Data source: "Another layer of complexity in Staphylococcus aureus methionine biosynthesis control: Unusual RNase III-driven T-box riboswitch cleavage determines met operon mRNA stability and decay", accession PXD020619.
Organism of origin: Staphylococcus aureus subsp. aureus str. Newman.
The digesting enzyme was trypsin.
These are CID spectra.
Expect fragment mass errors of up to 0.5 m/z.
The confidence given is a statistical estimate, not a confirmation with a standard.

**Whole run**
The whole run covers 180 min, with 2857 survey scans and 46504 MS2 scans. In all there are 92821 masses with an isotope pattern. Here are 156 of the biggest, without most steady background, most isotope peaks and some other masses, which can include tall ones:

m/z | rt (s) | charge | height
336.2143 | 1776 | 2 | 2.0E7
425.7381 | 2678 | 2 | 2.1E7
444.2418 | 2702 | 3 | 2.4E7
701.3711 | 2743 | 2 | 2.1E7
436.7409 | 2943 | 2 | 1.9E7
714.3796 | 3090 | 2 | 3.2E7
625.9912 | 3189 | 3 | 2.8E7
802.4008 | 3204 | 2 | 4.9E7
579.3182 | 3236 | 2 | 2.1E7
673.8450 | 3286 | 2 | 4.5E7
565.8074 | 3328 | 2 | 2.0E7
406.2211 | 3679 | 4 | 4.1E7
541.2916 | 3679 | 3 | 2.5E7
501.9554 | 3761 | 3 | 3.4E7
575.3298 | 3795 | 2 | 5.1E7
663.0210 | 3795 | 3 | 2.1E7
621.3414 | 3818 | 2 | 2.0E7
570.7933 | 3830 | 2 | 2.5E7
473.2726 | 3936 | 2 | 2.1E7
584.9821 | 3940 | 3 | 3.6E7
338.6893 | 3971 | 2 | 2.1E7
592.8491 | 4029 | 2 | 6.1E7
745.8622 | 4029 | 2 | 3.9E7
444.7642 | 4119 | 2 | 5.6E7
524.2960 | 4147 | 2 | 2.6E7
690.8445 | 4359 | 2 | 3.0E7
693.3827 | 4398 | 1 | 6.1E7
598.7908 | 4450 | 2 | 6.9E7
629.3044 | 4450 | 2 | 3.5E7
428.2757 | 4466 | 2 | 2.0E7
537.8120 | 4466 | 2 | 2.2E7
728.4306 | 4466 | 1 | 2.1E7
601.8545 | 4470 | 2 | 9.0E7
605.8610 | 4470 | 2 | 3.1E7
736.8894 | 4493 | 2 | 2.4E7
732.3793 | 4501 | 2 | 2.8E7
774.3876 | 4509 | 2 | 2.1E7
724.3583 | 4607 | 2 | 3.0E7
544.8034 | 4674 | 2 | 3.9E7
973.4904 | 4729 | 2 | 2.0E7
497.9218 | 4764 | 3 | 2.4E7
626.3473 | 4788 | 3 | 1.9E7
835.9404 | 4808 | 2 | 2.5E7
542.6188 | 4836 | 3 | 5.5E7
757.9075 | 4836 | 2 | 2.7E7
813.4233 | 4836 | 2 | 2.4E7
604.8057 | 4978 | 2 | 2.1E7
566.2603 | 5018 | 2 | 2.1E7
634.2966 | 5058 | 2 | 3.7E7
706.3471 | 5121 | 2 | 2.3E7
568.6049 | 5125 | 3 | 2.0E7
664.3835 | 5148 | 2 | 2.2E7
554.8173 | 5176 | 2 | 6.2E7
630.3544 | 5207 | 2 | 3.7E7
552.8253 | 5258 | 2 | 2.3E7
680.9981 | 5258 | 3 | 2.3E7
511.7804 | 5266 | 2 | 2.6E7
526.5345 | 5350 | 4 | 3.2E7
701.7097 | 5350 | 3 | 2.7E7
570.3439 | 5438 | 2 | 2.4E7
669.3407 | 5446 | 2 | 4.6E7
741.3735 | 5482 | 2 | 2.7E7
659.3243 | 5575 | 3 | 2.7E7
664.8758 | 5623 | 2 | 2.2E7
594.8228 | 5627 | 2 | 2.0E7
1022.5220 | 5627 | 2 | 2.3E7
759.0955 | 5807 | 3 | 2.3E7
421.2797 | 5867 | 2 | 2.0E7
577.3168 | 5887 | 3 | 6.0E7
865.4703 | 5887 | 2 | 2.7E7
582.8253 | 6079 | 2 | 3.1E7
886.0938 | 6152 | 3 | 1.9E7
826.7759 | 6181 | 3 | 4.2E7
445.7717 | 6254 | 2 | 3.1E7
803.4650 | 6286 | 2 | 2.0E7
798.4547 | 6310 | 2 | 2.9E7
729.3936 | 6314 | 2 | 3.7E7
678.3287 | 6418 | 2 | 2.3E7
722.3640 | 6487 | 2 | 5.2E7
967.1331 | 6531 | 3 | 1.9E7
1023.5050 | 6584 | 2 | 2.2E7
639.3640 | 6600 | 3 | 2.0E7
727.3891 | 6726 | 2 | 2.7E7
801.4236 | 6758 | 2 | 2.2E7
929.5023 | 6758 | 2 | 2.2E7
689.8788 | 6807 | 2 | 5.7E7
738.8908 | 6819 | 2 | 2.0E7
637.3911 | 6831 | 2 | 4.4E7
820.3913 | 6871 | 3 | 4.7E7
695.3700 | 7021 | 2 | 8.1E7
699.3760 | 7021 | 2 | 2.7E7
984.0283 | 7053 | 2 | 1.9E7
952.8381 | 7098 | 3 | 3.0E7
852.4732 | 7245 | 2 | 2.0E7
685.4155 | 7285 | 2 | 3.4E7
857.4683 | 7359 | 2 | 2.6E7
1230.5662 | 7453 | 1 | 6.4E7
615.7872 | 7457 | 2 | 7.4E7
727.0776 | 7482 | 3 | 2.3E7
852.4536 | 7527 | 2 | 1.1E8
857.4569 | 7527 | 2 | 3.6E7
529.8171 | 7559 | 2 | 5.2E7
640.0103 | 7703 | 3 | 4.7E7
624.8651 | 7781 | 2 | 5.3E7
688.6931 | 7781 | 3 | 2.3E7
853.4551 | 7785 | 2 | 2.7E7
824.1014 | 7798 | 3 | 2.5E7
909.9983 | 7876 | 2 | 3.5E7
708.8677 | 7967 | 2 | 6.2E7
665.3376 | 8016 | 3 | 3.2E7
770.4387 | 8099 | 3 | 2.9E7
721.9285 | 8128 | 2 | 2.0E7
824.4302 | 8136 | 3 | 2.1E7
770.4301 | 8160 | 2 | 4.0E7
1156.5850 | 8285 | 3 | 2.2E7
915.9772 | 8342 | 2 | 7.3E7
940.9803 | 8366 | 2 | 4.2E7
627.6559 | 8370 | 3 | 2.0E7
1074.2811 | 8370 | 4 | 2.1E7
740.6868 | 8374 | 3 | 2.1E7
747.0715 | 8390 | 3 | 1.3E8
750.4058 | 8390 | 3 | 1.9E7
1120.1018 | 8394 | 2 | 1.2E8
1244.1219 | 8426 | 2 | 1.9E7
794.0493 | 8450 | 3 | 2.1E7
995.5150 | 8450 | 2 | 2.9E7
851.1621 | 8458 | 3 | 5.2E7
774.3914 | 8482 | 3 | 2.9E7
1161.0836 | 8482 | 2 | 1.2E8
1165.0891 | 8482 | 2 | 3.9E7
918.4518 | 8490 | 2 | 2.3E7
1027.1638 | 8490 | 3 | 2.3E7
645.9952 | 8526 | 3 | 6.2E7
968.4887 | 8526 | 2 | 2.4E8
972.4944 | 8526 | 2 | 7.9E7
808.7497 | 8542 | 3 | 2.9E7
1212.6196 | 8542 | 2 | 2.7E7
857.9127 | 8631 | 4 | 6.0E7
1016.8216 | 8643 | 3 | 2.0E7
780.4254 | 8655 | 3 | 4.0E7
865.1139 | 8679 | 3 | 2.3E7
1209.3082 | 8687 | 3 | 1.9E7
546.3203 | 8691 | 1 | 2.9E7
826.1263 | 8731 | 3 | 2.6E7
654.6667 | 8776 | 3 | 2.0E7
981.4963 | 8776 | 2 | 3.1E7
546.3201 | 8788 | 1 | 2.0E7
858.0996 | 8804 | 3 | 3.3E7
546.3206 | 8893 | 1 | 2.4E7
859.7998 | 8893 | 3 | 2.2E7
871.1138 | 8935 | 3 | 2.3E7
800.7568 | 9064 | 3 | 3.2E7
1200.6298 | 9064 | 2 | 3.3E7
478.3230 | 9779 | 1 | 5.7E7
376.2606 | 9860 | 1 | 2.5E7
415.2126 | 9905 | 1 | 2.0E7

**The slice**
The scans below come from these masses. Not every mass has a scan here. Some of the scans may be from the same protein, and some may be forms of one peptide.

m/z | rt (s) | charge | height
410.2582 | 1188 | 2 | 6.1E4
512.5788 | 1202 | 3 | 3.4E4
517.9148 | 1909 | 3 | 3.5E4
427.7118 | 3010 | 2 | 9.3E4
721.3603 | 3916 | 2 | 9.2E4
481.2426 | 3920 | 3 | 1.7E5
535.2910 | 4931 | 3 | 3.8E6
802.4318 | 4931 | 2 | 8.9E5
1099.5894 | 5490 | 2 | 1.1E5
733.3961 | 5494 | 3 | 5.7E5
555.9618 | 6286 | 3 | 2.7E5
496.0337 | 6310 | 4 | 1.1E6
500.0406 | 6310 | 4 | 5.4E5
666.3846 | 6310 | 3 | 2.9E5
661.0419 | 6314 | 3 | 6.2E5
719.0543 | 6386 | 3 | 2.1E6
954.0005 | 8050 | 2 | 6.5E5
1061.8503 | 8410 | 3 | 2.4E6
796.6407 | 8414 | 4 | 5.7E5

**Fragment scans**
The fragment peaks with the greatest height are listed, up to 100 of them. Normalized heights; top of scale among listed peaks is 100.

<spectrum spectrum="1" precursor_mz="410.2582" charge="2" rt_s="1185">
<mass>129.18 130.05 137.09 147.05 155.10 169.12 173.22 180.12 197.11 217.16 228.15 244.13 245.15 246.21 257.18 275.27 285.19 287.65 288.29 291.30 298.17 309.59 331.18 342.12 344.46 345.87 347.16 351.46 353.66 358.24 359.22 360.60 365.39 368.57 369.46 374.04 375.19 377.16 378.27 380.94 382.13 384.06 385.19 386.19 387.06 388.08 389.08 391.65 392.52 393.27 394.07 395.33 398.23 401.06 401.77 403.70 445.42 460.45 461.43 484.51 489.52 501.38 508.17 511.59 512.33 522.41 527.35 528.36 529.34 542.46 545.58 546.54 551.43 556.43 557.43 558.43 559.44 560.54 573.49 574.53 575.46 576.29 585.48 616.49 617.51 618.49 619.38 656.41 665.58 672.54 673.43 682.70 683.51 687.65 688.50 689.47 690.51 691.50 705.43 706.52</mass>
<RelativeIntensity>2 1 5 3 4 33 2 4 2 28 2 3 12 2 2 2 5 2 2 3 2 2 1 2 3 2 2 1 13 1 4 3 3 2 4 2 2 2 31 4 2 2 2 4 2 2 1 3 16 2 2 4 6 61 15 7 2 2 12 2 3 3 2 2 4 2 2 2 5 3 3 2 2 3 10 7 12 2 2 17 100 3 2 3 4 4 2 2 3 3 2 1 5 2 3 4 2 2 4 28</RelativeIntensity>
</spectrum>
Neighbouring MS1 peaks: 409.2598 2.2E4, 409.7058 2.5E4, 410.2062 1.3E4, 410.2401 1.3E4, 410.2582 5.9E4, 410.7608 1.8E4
Peptide candidates: {"LMNGLK[Label:13C(6)15N(2)]K[Label:13C(6)15N(2)]": "99%"}
Interpreted peaks: {"y1": 155.10, "y2": 291.30, "y4": 461.43, "y5": 575.46, "y6": 706.52, "y6^2": 353.66, "b2": 245.15, "b3": 359.22, "b5": 529.34, "y5-H2O": 557.43, "y6-NH3": 689.47, "b4-H2O": 398.23, "b5-NH3": 512.33, "a2": 217.16, "prec-H2O^2": 401.06, "y5 iso1": 576.29, "y6-NH3 iso1": 690.51}

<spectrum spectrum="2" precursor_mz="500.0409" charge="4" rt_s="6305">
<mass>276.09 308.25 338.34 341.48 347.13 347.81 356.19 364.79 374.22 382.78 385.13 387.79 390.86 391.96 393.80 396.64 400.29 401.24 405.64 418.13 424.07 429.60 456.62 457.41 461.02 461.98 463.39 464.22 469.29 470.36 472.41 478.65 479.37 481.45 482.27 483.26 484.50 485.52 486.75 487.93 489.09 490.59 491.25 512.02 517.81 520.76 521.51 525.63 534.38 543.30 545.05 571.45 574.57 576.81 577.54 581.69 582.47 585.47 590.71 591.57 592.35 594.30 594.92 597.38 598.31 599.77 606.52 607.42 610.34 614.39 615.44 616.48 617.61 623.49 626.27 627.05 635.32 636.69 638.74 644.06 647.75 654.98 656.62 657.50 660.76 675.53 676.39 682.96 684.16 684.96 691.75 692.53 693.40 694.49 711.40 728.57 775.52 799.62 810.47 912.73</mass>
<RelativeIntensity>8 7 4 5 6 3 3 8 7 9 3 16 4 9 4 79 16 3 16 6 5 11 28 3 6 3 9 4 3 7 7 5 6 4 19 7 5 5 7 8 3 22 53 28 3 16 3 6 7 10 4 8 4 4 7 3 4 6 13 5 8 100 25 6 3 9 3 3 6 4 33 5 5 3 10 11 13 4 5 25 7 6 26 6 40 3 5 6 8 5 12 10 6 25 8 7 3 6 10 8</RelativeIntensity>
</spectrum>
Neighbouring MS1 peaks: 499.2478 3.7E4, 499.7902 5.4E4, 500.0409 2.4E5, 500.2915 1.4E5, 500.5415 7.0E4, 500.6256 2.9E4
Peptide candidates: {"QK[Label:13C(6)15N(2)]DTETVFQLALPHLIK[Label:13C(6)15N(2)]": "99%"}
Interpreted peaks: {"y5": 615.44, "y6": 728.57, "y6^2": 364.79, "y7": 799.62, "y7^2": 400.29, "y8": 912.73, "y9^2": 520.76, "y10^2": 594.30, "y10^3": 396.64, "y11^2": 644.06, "y12^2": 694.49, "b5": 610.34, "b6": 711.40, "b7": 810.47, "b7^2": 405.64, "b9^2": 543.30, "b10^2": 599.77, "b11^2": 635.32, "b12^2": 691.75, "y12^3 or b4-H2O": 463.39, "y5 iso1": 616.48}

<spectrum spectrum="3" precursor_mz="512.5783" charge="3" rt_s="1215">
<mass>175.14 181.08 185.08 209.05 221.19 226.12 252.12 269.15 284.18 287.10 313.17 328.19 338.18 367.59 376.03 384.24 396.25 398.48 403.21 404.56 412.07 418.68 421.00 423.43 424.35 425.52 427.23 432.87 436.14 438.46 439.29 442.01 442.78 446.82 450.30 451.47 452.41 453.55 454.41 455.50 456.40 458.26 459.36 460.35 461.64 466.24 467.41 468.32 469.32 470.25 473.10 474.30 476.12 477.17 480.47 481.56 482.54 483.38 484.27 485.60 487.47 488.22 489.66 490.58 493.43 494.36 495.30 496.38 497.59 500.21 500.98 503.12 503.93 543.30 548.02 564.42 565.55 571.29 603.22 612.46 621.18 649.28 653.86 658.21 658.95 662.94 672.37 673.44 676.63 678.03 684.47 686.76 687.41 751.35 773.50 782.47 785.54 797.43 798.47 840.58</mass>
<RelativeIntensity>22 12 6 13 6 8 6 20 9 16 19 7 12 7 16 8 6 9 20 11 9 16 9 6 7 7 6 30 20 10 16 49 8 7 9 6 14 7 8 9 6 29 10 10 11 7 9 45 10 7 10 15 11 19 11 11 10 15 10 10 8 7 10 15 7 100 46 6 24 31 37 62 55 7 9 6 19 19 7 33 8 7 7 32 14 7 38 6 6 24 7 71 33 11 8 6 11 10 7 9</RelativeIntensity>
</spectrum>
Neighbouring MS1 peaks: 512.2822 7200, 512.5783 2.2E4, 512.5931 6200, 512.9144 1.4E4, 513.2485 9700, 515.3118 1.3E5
Peptide candidates: {"YGGQHAHLTEEQR[Label:13C(6)15N(4)]": "99%"}
Interpreted peaks: {"y1": 185.08, "y2": 313.17, "y3": 442.01, "y4": 571.29, "y5": 672.37, "y6": 785.54, "y7^2": 461.64, "y8^2": 497.59, "y11^2": 658.21, "y12^2": 686.76, "b2": 221.19, "b5": 543.30, "b7": 751.35, "b8^2": 432.87, "b9^2": 483.38, "b10^2": 548.02, "b11^2": 612.46, "y5 iso1": 673.44}

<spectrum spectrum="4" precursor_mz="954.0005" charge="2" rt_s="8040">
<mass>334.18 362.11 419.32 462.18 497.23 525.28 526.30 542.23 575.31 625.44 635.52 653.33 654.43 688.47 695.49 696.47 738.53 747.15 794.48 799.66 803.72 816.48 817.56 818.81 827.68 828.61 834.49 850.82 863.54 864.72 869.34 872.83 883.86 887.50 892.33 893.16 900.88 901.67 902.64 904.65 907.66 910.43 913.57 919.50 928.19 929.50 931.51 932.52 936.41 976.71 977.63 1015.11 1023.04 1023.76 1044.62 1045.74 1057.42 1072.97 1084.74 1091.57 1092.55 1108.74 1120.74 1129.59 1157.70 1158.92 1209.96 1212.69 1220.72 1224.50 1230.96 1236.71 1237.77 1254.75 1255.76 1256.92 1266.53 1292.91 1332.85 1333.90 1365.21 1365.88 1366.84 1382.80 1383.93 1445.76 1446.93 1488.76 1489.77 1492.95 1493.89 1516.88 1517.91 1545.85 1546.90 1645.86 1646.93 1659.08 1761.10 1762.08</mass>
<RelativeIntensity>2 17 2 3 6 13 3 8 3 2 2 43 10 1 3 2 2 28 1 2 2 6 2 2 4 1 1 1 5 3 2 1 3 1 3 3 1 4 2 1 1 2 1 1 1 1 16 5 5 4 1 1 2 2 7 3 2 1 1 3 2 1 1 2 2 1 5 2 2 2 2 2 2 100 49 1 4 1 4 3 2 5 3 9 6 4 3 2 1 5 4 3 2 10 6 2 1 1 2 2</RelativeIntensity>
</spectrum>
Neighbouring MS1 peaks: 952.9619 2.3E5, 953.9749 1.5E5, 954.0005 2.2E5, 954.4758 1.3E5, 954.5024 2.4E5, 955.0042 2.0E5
Peptide candidates: {"[Gln->pyro-Glu]-QHIYQPLIDQLLAEDK": "99%"}
Interpreted peaks: {"y4": 462.18, "y5": 575.31, "y6": 688.47, "y7": 816.48, "y8": 931.51, "y9": 1044.62, "y10": 1157.70, "y11": 1254.75, "y12": 1382.80, "y13": 1545.85, "b3": 362.11, "b4": 525.28, "b5": 653.33, "b7": 863.54, "b8": 976.71, "b9": 1091.57, "b11": 1332.85, "b12": 1445.76, "b13": 1516.88, "b14": 1645.86, "y11-H2O": 1236.71, "a4": 497.23, "a5": 625.44, "b4 iso1": 526.30, "b5 iso1": 654.43, "y7 iso1": 817.56, "b7 iso1": 864.72, "y8 iso1": 932.52, "b8 iso1": 977.63, "y9 iso1": 1045.74, "b9 iso1": 1092.55, "y11 iso1": 1255.76, "b11 iso1": 1333.90, "y12 iso1": 1383.93, "b12 iso1": 1446.93, "b13 iso1": 1517.91, "y13 iso1": 1546.90, "b14 iso1": 1646.93}

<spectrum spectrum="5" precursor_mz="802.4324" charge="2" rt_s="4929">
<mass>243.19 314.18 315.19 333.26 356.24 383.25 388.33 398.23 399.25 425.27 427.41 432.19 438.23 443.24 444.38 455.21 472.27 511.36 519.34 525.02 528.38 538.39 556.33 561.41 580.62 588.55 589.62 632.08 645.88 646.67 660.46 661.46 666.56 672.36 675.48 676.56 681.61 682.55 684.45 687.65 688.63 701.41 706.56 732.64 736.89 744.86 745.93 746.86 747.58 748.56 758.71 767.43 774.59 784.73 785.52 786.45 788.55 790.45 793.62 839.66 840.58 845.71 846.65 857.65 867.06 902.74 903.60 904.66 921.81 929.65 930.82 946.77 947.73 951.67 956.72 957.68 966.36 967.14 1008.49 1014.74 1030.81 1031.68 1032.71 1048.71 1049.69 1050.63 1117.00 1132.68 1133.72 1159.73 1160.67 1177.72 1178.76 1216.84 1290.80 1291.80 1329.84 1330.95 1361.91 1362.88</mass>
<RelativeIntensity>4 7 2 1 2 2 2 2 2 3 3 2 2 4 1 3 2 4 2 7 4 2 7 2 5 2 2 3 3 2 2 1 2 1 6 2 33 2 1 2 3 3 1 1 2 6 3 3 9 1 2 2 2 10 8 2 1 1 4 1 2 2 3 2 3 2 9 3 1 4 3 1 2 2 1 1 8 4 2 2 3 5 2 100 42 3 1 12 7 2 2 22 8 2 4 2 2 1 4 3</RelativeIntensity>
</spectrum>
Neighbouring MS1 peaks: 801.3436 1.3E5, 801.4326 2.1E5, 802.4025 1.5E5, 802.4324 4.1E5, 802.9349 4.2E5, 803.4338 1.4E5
Peptide candidates: {"LEALEPFESAEIKK": "99%"}
Interpreted peaks: {"y6": 675.48, "y9": 1048.71, "y9^2": 525.02, "y10": 1177.72, "y11": 1290.80, "y11^2": 645.88, "y12": 1361.91, "y12^2": 681.61, "b2": 243.19, "b3": 314.18, "b4": 427.41, "b5": 556.33, "b8": 929.65, "b12": 1329.84, "y9-NH3": 1031.68, "y10-H2O": 1159.73, "b5-H2O": 538.39, "a4": 399.25, "a5": 528.38, "prec-H2O^2": 793.62, "y6 iso1": 676.56, "b8 iso1": 930.82, "y9-NH3 iso1": 1032.71, "y9 iso1": 1049.69, "y10 iso1": 1178.76, "y11 iso1": 1291.80, "b12 iso1": 1330.95, "y12 iso1": 1362.88}

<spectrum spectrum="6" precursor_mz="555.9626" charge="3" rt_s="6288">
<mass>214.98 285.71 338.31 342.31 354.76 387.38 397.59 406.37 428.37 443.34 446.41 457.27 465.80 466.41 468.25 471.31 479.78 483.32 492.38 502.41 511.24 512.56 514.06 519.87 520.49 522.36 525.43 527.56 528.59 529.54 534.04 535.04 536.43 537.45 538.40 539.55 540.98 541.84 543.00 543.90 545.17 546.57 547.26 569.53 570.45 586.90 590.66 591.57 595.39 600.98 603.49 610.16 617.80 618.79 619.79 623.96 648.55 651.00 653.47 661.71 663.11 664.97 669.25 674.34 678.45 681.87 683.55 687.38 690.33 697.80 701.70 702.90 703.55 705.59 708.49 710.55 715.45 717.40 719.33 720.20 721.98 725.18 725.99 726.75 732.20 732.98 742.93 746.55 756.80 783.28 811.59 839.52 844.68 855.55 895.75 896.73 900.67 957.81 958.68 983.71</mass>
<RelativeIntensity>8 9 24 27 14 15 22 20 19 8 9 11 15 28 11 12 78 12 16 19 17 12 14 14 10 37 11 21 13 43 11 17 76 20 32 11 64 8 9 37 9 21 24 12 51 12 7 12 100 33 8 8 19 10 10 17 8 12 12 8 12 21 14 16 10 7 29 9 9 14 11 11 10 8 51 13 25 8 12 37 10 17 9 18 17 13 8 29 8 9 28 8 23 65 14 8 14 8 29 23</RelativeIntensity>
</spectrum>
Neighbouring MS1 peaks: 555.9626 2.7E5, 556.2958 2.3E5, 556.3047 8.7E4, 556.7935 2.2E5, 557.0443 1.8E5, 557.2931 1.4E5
Peptide candidates: {"RDGQILQFIEQYR": "99%"}
Interpreted peaks: {"y2": 338.31, "y3": 466.41, "y4": 595.39, "y5": 708.49, "y6": 855.55, "y6^2": 428.37, "y7": 983.71, "y7^2": 492.38, "b4": 457.27, "b5": 570.45, "b6": 683.55, "b6^2": 342.31, "b7": 811.59, "b7^2": 406.37, "b8": 958.68, "b8^2": 479.78, "b9^2": 536.43, "b10^2": 600.98, "b11^2": 664.97, "b12^2 or y12-H2O^2": 746.55}

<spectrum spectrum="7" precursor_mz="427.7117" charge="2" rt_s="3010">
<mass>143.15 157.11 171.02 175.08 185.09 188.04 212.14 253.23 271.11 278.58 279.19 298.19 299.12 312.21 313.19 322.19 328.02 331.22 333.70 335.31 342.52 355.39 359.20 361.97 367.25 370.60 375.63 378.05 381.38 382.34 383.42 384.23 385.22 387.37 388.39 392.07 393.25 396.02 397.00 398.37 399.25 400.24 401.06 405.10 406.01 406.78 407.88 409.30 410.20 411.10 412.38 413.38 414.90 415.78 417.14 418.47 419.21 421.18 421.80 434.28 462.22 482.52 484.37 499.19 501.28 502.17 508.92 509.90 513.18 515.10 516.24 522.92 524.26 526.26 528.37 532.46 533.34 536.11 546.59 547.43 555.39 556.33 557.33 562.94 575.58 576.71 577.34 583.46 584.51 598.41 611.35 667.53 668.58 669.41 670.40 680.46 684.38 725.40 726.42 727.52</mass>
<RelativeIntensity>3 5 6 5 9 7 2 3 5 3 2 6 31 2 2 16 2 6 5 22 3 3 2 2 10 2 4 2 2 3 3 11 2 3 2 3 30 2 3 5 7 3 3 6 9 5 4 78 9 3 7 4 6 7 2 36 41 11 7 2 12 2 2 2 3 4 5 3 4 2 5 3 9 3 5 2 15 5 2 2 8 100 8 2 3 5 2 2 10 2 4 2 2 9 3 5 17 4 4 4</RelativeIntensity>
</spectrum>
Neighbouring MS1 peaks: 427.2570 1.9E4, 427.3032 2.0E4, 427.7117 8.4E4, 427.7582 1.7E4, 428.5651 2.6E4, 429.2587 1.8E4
Peptide candidates: {"[Delta:H(2)C(2)]-SGQYAFR": "85%"}
Interpreted peaks: {"y1": 175.08, "y2": 322.19, "y3": 393.25, "y4": 556.33, "y5": 684.38, "b2": 171.02, "b3": 299.12, "b4": 462.22, "b5": 533.34, "y1-H2O": 157.11, "b5-NH3": 516.24, "a2": 143.15, "prec-H2O^2": 419.21, "y4 iso1": 557.33}

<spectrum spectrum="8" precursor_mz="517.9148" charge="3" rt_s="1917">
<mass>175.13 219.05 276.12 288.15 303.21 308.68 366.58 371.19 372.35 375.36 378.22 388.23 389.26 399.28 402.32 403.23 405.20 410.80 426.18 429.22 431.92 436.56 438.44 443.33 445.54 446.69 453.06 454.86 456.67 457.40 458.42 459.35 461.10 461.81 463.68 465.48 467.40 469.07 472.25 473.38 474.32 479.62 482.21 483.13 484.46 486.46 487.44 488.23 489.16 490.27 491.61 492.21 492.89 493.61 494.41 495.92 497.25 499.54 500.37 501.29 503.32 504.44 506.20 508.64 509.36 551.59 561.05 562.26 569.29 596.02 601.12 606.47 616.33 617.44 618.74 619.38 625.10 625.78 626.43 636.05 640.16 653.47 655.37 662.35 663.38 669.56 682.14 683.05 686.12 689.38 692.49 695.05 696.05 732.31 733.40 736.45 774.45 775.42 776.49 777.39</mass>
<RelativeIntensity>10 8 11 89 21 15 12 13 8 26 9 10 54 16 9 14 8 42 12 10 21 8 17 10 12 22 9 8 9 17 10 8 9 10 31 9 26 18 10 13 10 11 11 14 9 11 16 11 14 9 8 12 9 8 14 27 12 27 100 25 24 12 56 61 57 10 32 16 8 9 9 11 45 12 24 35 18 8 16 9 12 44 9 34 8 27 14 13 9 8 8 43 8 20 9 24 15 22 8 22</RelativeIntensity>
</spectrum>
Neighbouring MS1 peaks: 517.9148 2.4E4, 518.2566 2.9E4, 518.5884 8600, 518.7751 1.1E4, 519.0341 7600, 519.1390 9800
Peptide candidates: {"[Delta:H(2)C(2)]-YGGQHAHLTEEQR": "80%"}
Interpreted peaks: {"y1": 175.13, "y2": 303.21, "y5": 662.35, "y6": 775.42, "y6^2": 388.23, "y11^2": 653.47, "y12^2": 682.14, "b5": 569.29, "b7": 777.39, "b7^2": 389.26, "b12^2": 689.38, "a2": 219.05, "y9^2 or b10^2": 561.05, "y5 iso1": 663.38, "y6 iso1": 776.49}

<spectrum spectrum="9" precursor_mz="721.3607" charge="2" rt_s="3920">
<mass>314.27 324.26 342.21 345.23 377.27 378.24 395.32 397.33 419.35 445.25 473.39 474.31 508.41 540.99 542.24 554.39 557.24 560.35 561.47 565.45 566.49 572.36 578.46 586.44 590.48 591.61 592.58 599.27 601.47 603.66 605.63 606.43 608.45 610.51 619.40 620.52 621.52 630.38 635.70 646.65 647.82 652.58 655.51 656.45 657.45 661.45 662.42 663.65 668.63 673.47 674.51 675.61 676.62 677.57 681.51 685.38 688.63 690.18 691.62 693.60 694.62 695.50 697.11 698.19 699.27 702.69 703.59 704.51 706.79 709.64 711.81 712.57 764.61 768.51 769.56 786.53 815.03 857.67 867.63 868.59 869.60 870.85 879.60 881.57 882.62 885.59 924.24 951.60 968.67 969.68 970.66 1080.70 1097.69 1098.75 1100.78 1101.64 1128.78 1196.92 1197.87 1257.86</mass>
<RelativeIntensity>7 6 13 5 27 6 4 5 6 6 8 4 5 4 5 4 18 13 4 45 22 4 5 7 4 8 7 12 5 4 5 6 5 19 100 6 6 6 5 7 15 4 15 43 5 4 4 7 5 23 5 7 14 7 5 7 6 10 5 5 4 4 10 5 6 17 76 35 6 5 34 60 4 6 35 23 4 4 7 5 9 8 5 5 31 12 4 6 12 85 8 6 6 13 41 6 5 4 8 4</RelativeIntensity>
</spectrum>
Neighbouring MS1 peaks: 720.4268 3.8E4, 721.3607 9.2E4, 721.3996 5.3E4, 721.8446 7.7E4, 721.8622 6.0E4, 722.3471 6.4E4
Peptide candidates: {"FGHMSLIVNEER[Label:13C(6)15N(4)]": "99%"}
Interpreted peaks: {"y4": 557.24, "y5": 656.45, "y6": 769.56, "y7": 882.62, "y8": 969.68, "y9": 1100.78, "y10^2": 619.40, "y11^2": 647.82, "b3": 342.21, "b4": 473.39, "b5": 560.35, "b6": 673.47, "b7": 786.53, "b8": 885.59, "b10": 1128.78, "b11": 1257.86, "y8-H2O": 951.60, "y10-H2O^2": 610.51, "b3-H2O": 324.26, "b6-H2O": 655.51, "b7-H2O": 768.51, "b8-H2O": 867.63, "a4": 445.25, "prec-H2O^2": 712.57, "b5 iso1": 561.47, "y5 iso1": 657.45, "b6 iso1": 674.51, "b8-H2O iso1": 868.59, "y8 iso1": 970.66, "y9 iso1": 1101.64}

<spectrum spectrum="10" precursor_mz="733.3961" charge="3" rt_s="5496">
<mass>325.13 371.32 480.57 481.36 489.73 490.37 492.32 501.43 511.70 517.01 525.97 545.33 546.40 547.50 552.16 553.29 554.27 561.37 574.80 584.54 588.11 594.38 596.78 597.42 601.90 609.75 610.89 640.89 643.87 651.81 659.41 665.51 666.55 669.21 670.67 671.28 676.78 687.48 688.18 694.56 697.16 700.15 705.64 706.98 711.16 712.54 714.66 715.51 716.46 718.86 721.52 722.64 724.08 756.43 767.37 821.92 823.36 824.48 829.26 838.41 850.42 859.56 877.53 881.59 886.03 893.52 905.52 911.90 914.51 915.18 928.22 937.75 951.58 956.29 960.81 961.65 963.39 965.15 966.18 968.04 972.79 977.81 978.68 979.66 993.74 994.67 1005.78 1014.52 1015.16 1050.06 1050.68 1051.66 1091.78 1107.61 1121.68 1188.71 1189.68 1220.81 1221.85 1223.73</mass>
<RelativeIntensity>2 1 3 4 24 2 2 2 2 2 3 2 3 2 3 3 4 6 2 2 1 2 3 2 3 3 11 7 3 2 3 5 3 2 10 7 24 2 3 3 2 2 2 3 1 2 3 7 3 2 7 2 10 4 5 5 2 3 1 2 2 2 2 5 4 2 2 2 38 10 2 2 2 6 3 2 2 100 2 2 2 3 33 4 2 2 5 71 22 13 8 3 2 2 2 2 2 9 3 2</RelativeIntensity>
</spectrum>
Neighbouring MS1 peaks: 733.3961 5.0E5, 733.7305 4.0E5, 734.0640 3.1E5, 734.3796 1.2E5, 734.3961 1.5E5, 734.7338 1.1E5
Peptide candidates: {"VAVTGQMHGPELPNTIEVLGK[Label:13C(6)15N(2)]": "99%"}
Interpreted peaks: {"y5": 553.29, "y9": 978.68, "y10": 1091.78, "y13^2": 688.18, "y16^2": 886.03, "y17^2": 914.51, "y18^2": 965.15, "y19^2": 1014.52, "y19^3": 676.78, "y20^2": 1050.06, "b8": 824.48, "b11": 1107.61, "b10^2 or y9^2": 489.73, "b12^2 or y11^2": 610.89, "y11 or b12": 1220.81, "y9 iso1": 979.66}

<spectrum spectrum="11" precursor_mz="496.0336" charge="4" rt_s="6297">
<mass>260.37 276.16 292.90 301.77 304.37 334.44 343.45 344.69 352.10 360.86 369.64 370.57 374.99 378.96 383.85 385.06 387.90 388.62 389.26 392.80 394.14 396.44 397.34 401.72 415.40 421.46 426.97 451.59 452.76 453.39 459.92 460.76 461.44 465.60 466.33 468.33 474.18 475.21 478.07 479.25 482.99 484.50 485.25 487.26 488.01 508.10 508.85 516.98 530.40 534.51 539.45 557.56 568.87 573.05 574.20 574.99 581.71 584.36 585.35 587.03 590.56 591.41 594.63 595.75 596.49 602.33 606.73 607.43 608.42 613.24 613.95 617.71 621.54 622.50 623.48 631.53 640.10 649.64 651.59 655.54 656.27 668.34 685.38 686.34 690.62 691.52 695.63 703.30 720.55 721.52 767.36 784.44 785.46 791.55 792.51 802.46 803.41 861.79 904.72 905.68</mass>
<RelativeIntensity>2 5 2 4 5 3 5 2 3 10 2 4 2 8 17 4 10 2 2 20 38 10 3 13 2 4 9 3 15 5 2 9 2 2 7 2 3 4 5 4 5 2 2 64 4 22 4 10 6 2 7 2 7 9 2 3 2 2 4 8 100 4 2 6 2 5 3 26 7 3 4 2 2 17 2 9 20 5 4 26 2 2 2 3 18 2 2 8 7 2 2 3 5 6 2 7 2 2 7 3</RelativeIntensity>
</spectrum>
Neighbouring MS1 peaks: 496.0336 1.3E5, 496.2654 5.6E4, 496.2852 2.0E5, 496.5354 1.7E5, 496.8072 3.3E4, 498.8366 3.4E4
Peptide candidates: {"QKDTETVFQLALPHLIK": "99%"}
Interpreted peaks: {"y5": 607.43, "y6": 720.55, "y6^2": 360.86, "y7": 791.55, "y7^2": 396.44, "y8^2": 452.76, "y9^2": 516.98, "y10^2": 590.56, "y10^3": 394.14, "y11^2": 640.10, "y11^3": 426.97, "y12^2": 690.62, "y12^3": 460.76, "b5": 602.33, "b6": 703.30, "b7": 802.46, "b7^2": 401.72, "b11^2": 631.53, "b11-H2O^2": 622.50, "y5 iso1": 608.42, "y6 iso1": 721.52, "y7 iso1": 792.51, "b7 iso1": 803.41}

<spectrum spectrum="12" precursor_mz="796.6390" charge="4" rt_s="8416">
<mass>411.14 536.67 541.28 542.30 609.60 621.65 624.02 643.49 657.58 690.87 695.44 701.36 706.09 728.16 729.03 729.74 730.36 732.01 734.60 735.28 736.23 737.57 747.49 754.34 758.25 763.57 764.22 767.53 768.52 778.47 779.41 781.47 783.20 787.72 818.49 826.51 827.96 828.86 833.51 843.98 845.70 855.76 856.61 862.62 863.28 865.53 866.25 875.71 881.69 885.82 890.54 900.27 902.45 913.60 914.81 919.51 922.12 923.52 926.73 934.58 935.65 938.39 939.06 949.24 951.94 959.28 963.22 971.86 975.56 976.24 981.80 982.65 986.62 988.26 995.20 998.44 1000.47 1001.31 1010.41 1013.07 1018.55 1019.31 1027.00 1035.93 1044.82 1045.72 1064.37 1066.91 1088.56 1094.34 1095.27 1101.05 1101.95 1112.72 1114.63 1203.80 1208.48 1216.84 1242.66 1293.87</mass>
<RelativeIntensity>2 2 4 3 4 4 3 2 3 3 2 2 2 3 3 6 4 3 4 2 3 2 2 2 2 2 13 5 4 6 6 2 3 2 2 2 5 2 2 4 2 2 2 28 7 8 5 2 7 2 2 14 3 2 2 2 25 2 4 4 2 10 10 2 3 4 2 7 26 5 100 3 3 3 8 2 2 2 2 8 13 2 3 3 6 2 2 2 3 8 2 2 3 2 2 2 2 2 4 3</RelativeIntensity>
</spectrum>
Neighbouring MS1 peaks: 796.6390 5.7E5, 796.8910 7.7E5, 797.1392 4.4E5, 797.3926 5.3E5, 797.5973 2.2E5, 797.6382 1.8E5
Peptide candidates: {"EMPALGEEEQQVINGEQVPELMTHLFSK": "98%"}
Interpreted peaks: {"y15^2": 865.53, "y16^2": 922.12, "y22^3": 862.62, "y26^3": 975.56, "b11": 1242.66}

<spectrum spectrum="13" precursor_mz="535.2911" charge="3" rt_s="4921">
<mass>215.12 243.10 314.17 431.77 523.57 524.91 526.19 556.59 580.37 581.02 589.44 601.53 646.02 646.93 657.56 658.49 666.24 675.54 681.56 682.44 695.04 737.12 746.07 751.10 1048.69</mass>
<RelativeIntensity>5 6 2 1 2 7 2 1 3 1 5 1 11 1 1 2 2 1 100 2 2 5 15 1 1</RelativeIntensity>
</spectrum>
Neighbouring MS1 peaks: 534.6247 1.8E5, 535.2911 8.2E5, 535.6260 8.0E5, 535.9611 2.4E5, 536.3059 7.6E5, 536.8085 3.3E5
Same neutral mass as scan 5, in a different charge state and at about the same time. Recurring here: that scan's b2, y9, y9^2, y11^2 and y12^2.
Peptide candidates: {"LEALEPFESAEIKK": "90%"}
Interpreted peaks: {"y9": 1048.69, "y9^2": 524.91, "y10^2": 589.44, "y11^2": 646.02, "y12^2": 681.56, "y13^2": 746.07, "b2": 243.10, "y10-H2O^2": 580.37, "y13-H2O^2": 737.12, "a2": 215.12}

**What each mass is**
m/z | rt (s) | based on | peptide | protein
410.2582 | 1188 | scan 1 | LMNGLK[Label:13C(6)15N(2)]K[Label:13C(6)15N(2)] | rplT
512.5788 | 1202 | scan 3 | YGGQHAHLTEEQR[Label:13C(6)15N(4)] | gltX
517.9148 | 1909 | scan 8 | [Delta:H(2)C(2)]-YGGQHAHLTEEQR (uncertain) | gltX, if the peptide is right
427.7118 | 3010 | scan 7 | [Delta:H(2)C(2)]-SGQYAFR | rplT
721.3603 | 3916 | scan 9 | FGHMSLIVNEER[Label:13C(6)15N(4)] | gltX
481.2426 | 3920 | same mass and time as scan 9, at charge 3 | FGHMSLIVNEER[Label:13C(6)15N(4)] | gltX
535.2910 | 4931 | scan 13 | LEALEPFESAEIKK | gltX
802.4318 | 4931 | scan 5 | LEALEPFESAEIKK | gltX
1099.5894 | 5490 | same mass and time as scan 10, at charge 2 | VAVTGQMHGPELPNTIEVLGK[Label:13C(6)15N(2)] | gltX
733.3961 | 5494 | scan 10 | VAVTGQMHGPELPNTIEVLGK[Label:13C(6)15N(2)] | gltX
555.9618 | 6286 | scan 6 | RDGQILQFIEQYR | gltX
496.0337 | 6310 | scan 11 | QKDTETVFQLALPHLIK | gltX
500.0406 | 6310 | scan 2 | QK[Label:13C(6)15N(2)]DTETVFQLALPHLIK[Label:13C(6)15N(2)] | gltX
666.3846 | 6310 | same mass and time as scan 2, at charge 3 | QK[Label:13C(6)15N(2)]DTETVFQLALPHLIK[Label:13C(6)15N(2)] | gltX
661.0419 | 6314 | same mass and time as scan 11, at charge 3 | QKDTETVFQLALPHLIK | gltX
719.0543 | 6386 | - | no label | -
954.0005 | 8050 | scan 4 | [Gln->pyro-Glu]-QHIYQPLIDQLLAEDK | gltX
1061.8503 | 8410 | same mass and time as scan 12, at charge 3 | EMPALGEEEQQVINGEQVPELMTHLFSK | gltX
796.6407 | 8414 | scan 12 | EMPALGEEEQQVINGEQVPELMTHLFSK | gltX

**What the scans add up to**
- Scans 1 and 7: 2 peptides of Large ribosomal subunit protein bL20 (rplT, A6QHL2). These scans cover residues 42-48 and 79-85 of its 118 residues.
- Scans 2, 3, 4, 5, 6, 9, 10, 11, 12 and 13: 8 peptides of Glutamate--tRNA ligase (gltX, A6QEI0). These scans cover residues 89-104, 131-143, 239-250, 256-268, 331-347, 390-431 and 453-473 of its 484 residues. Scan 8 may belong here too.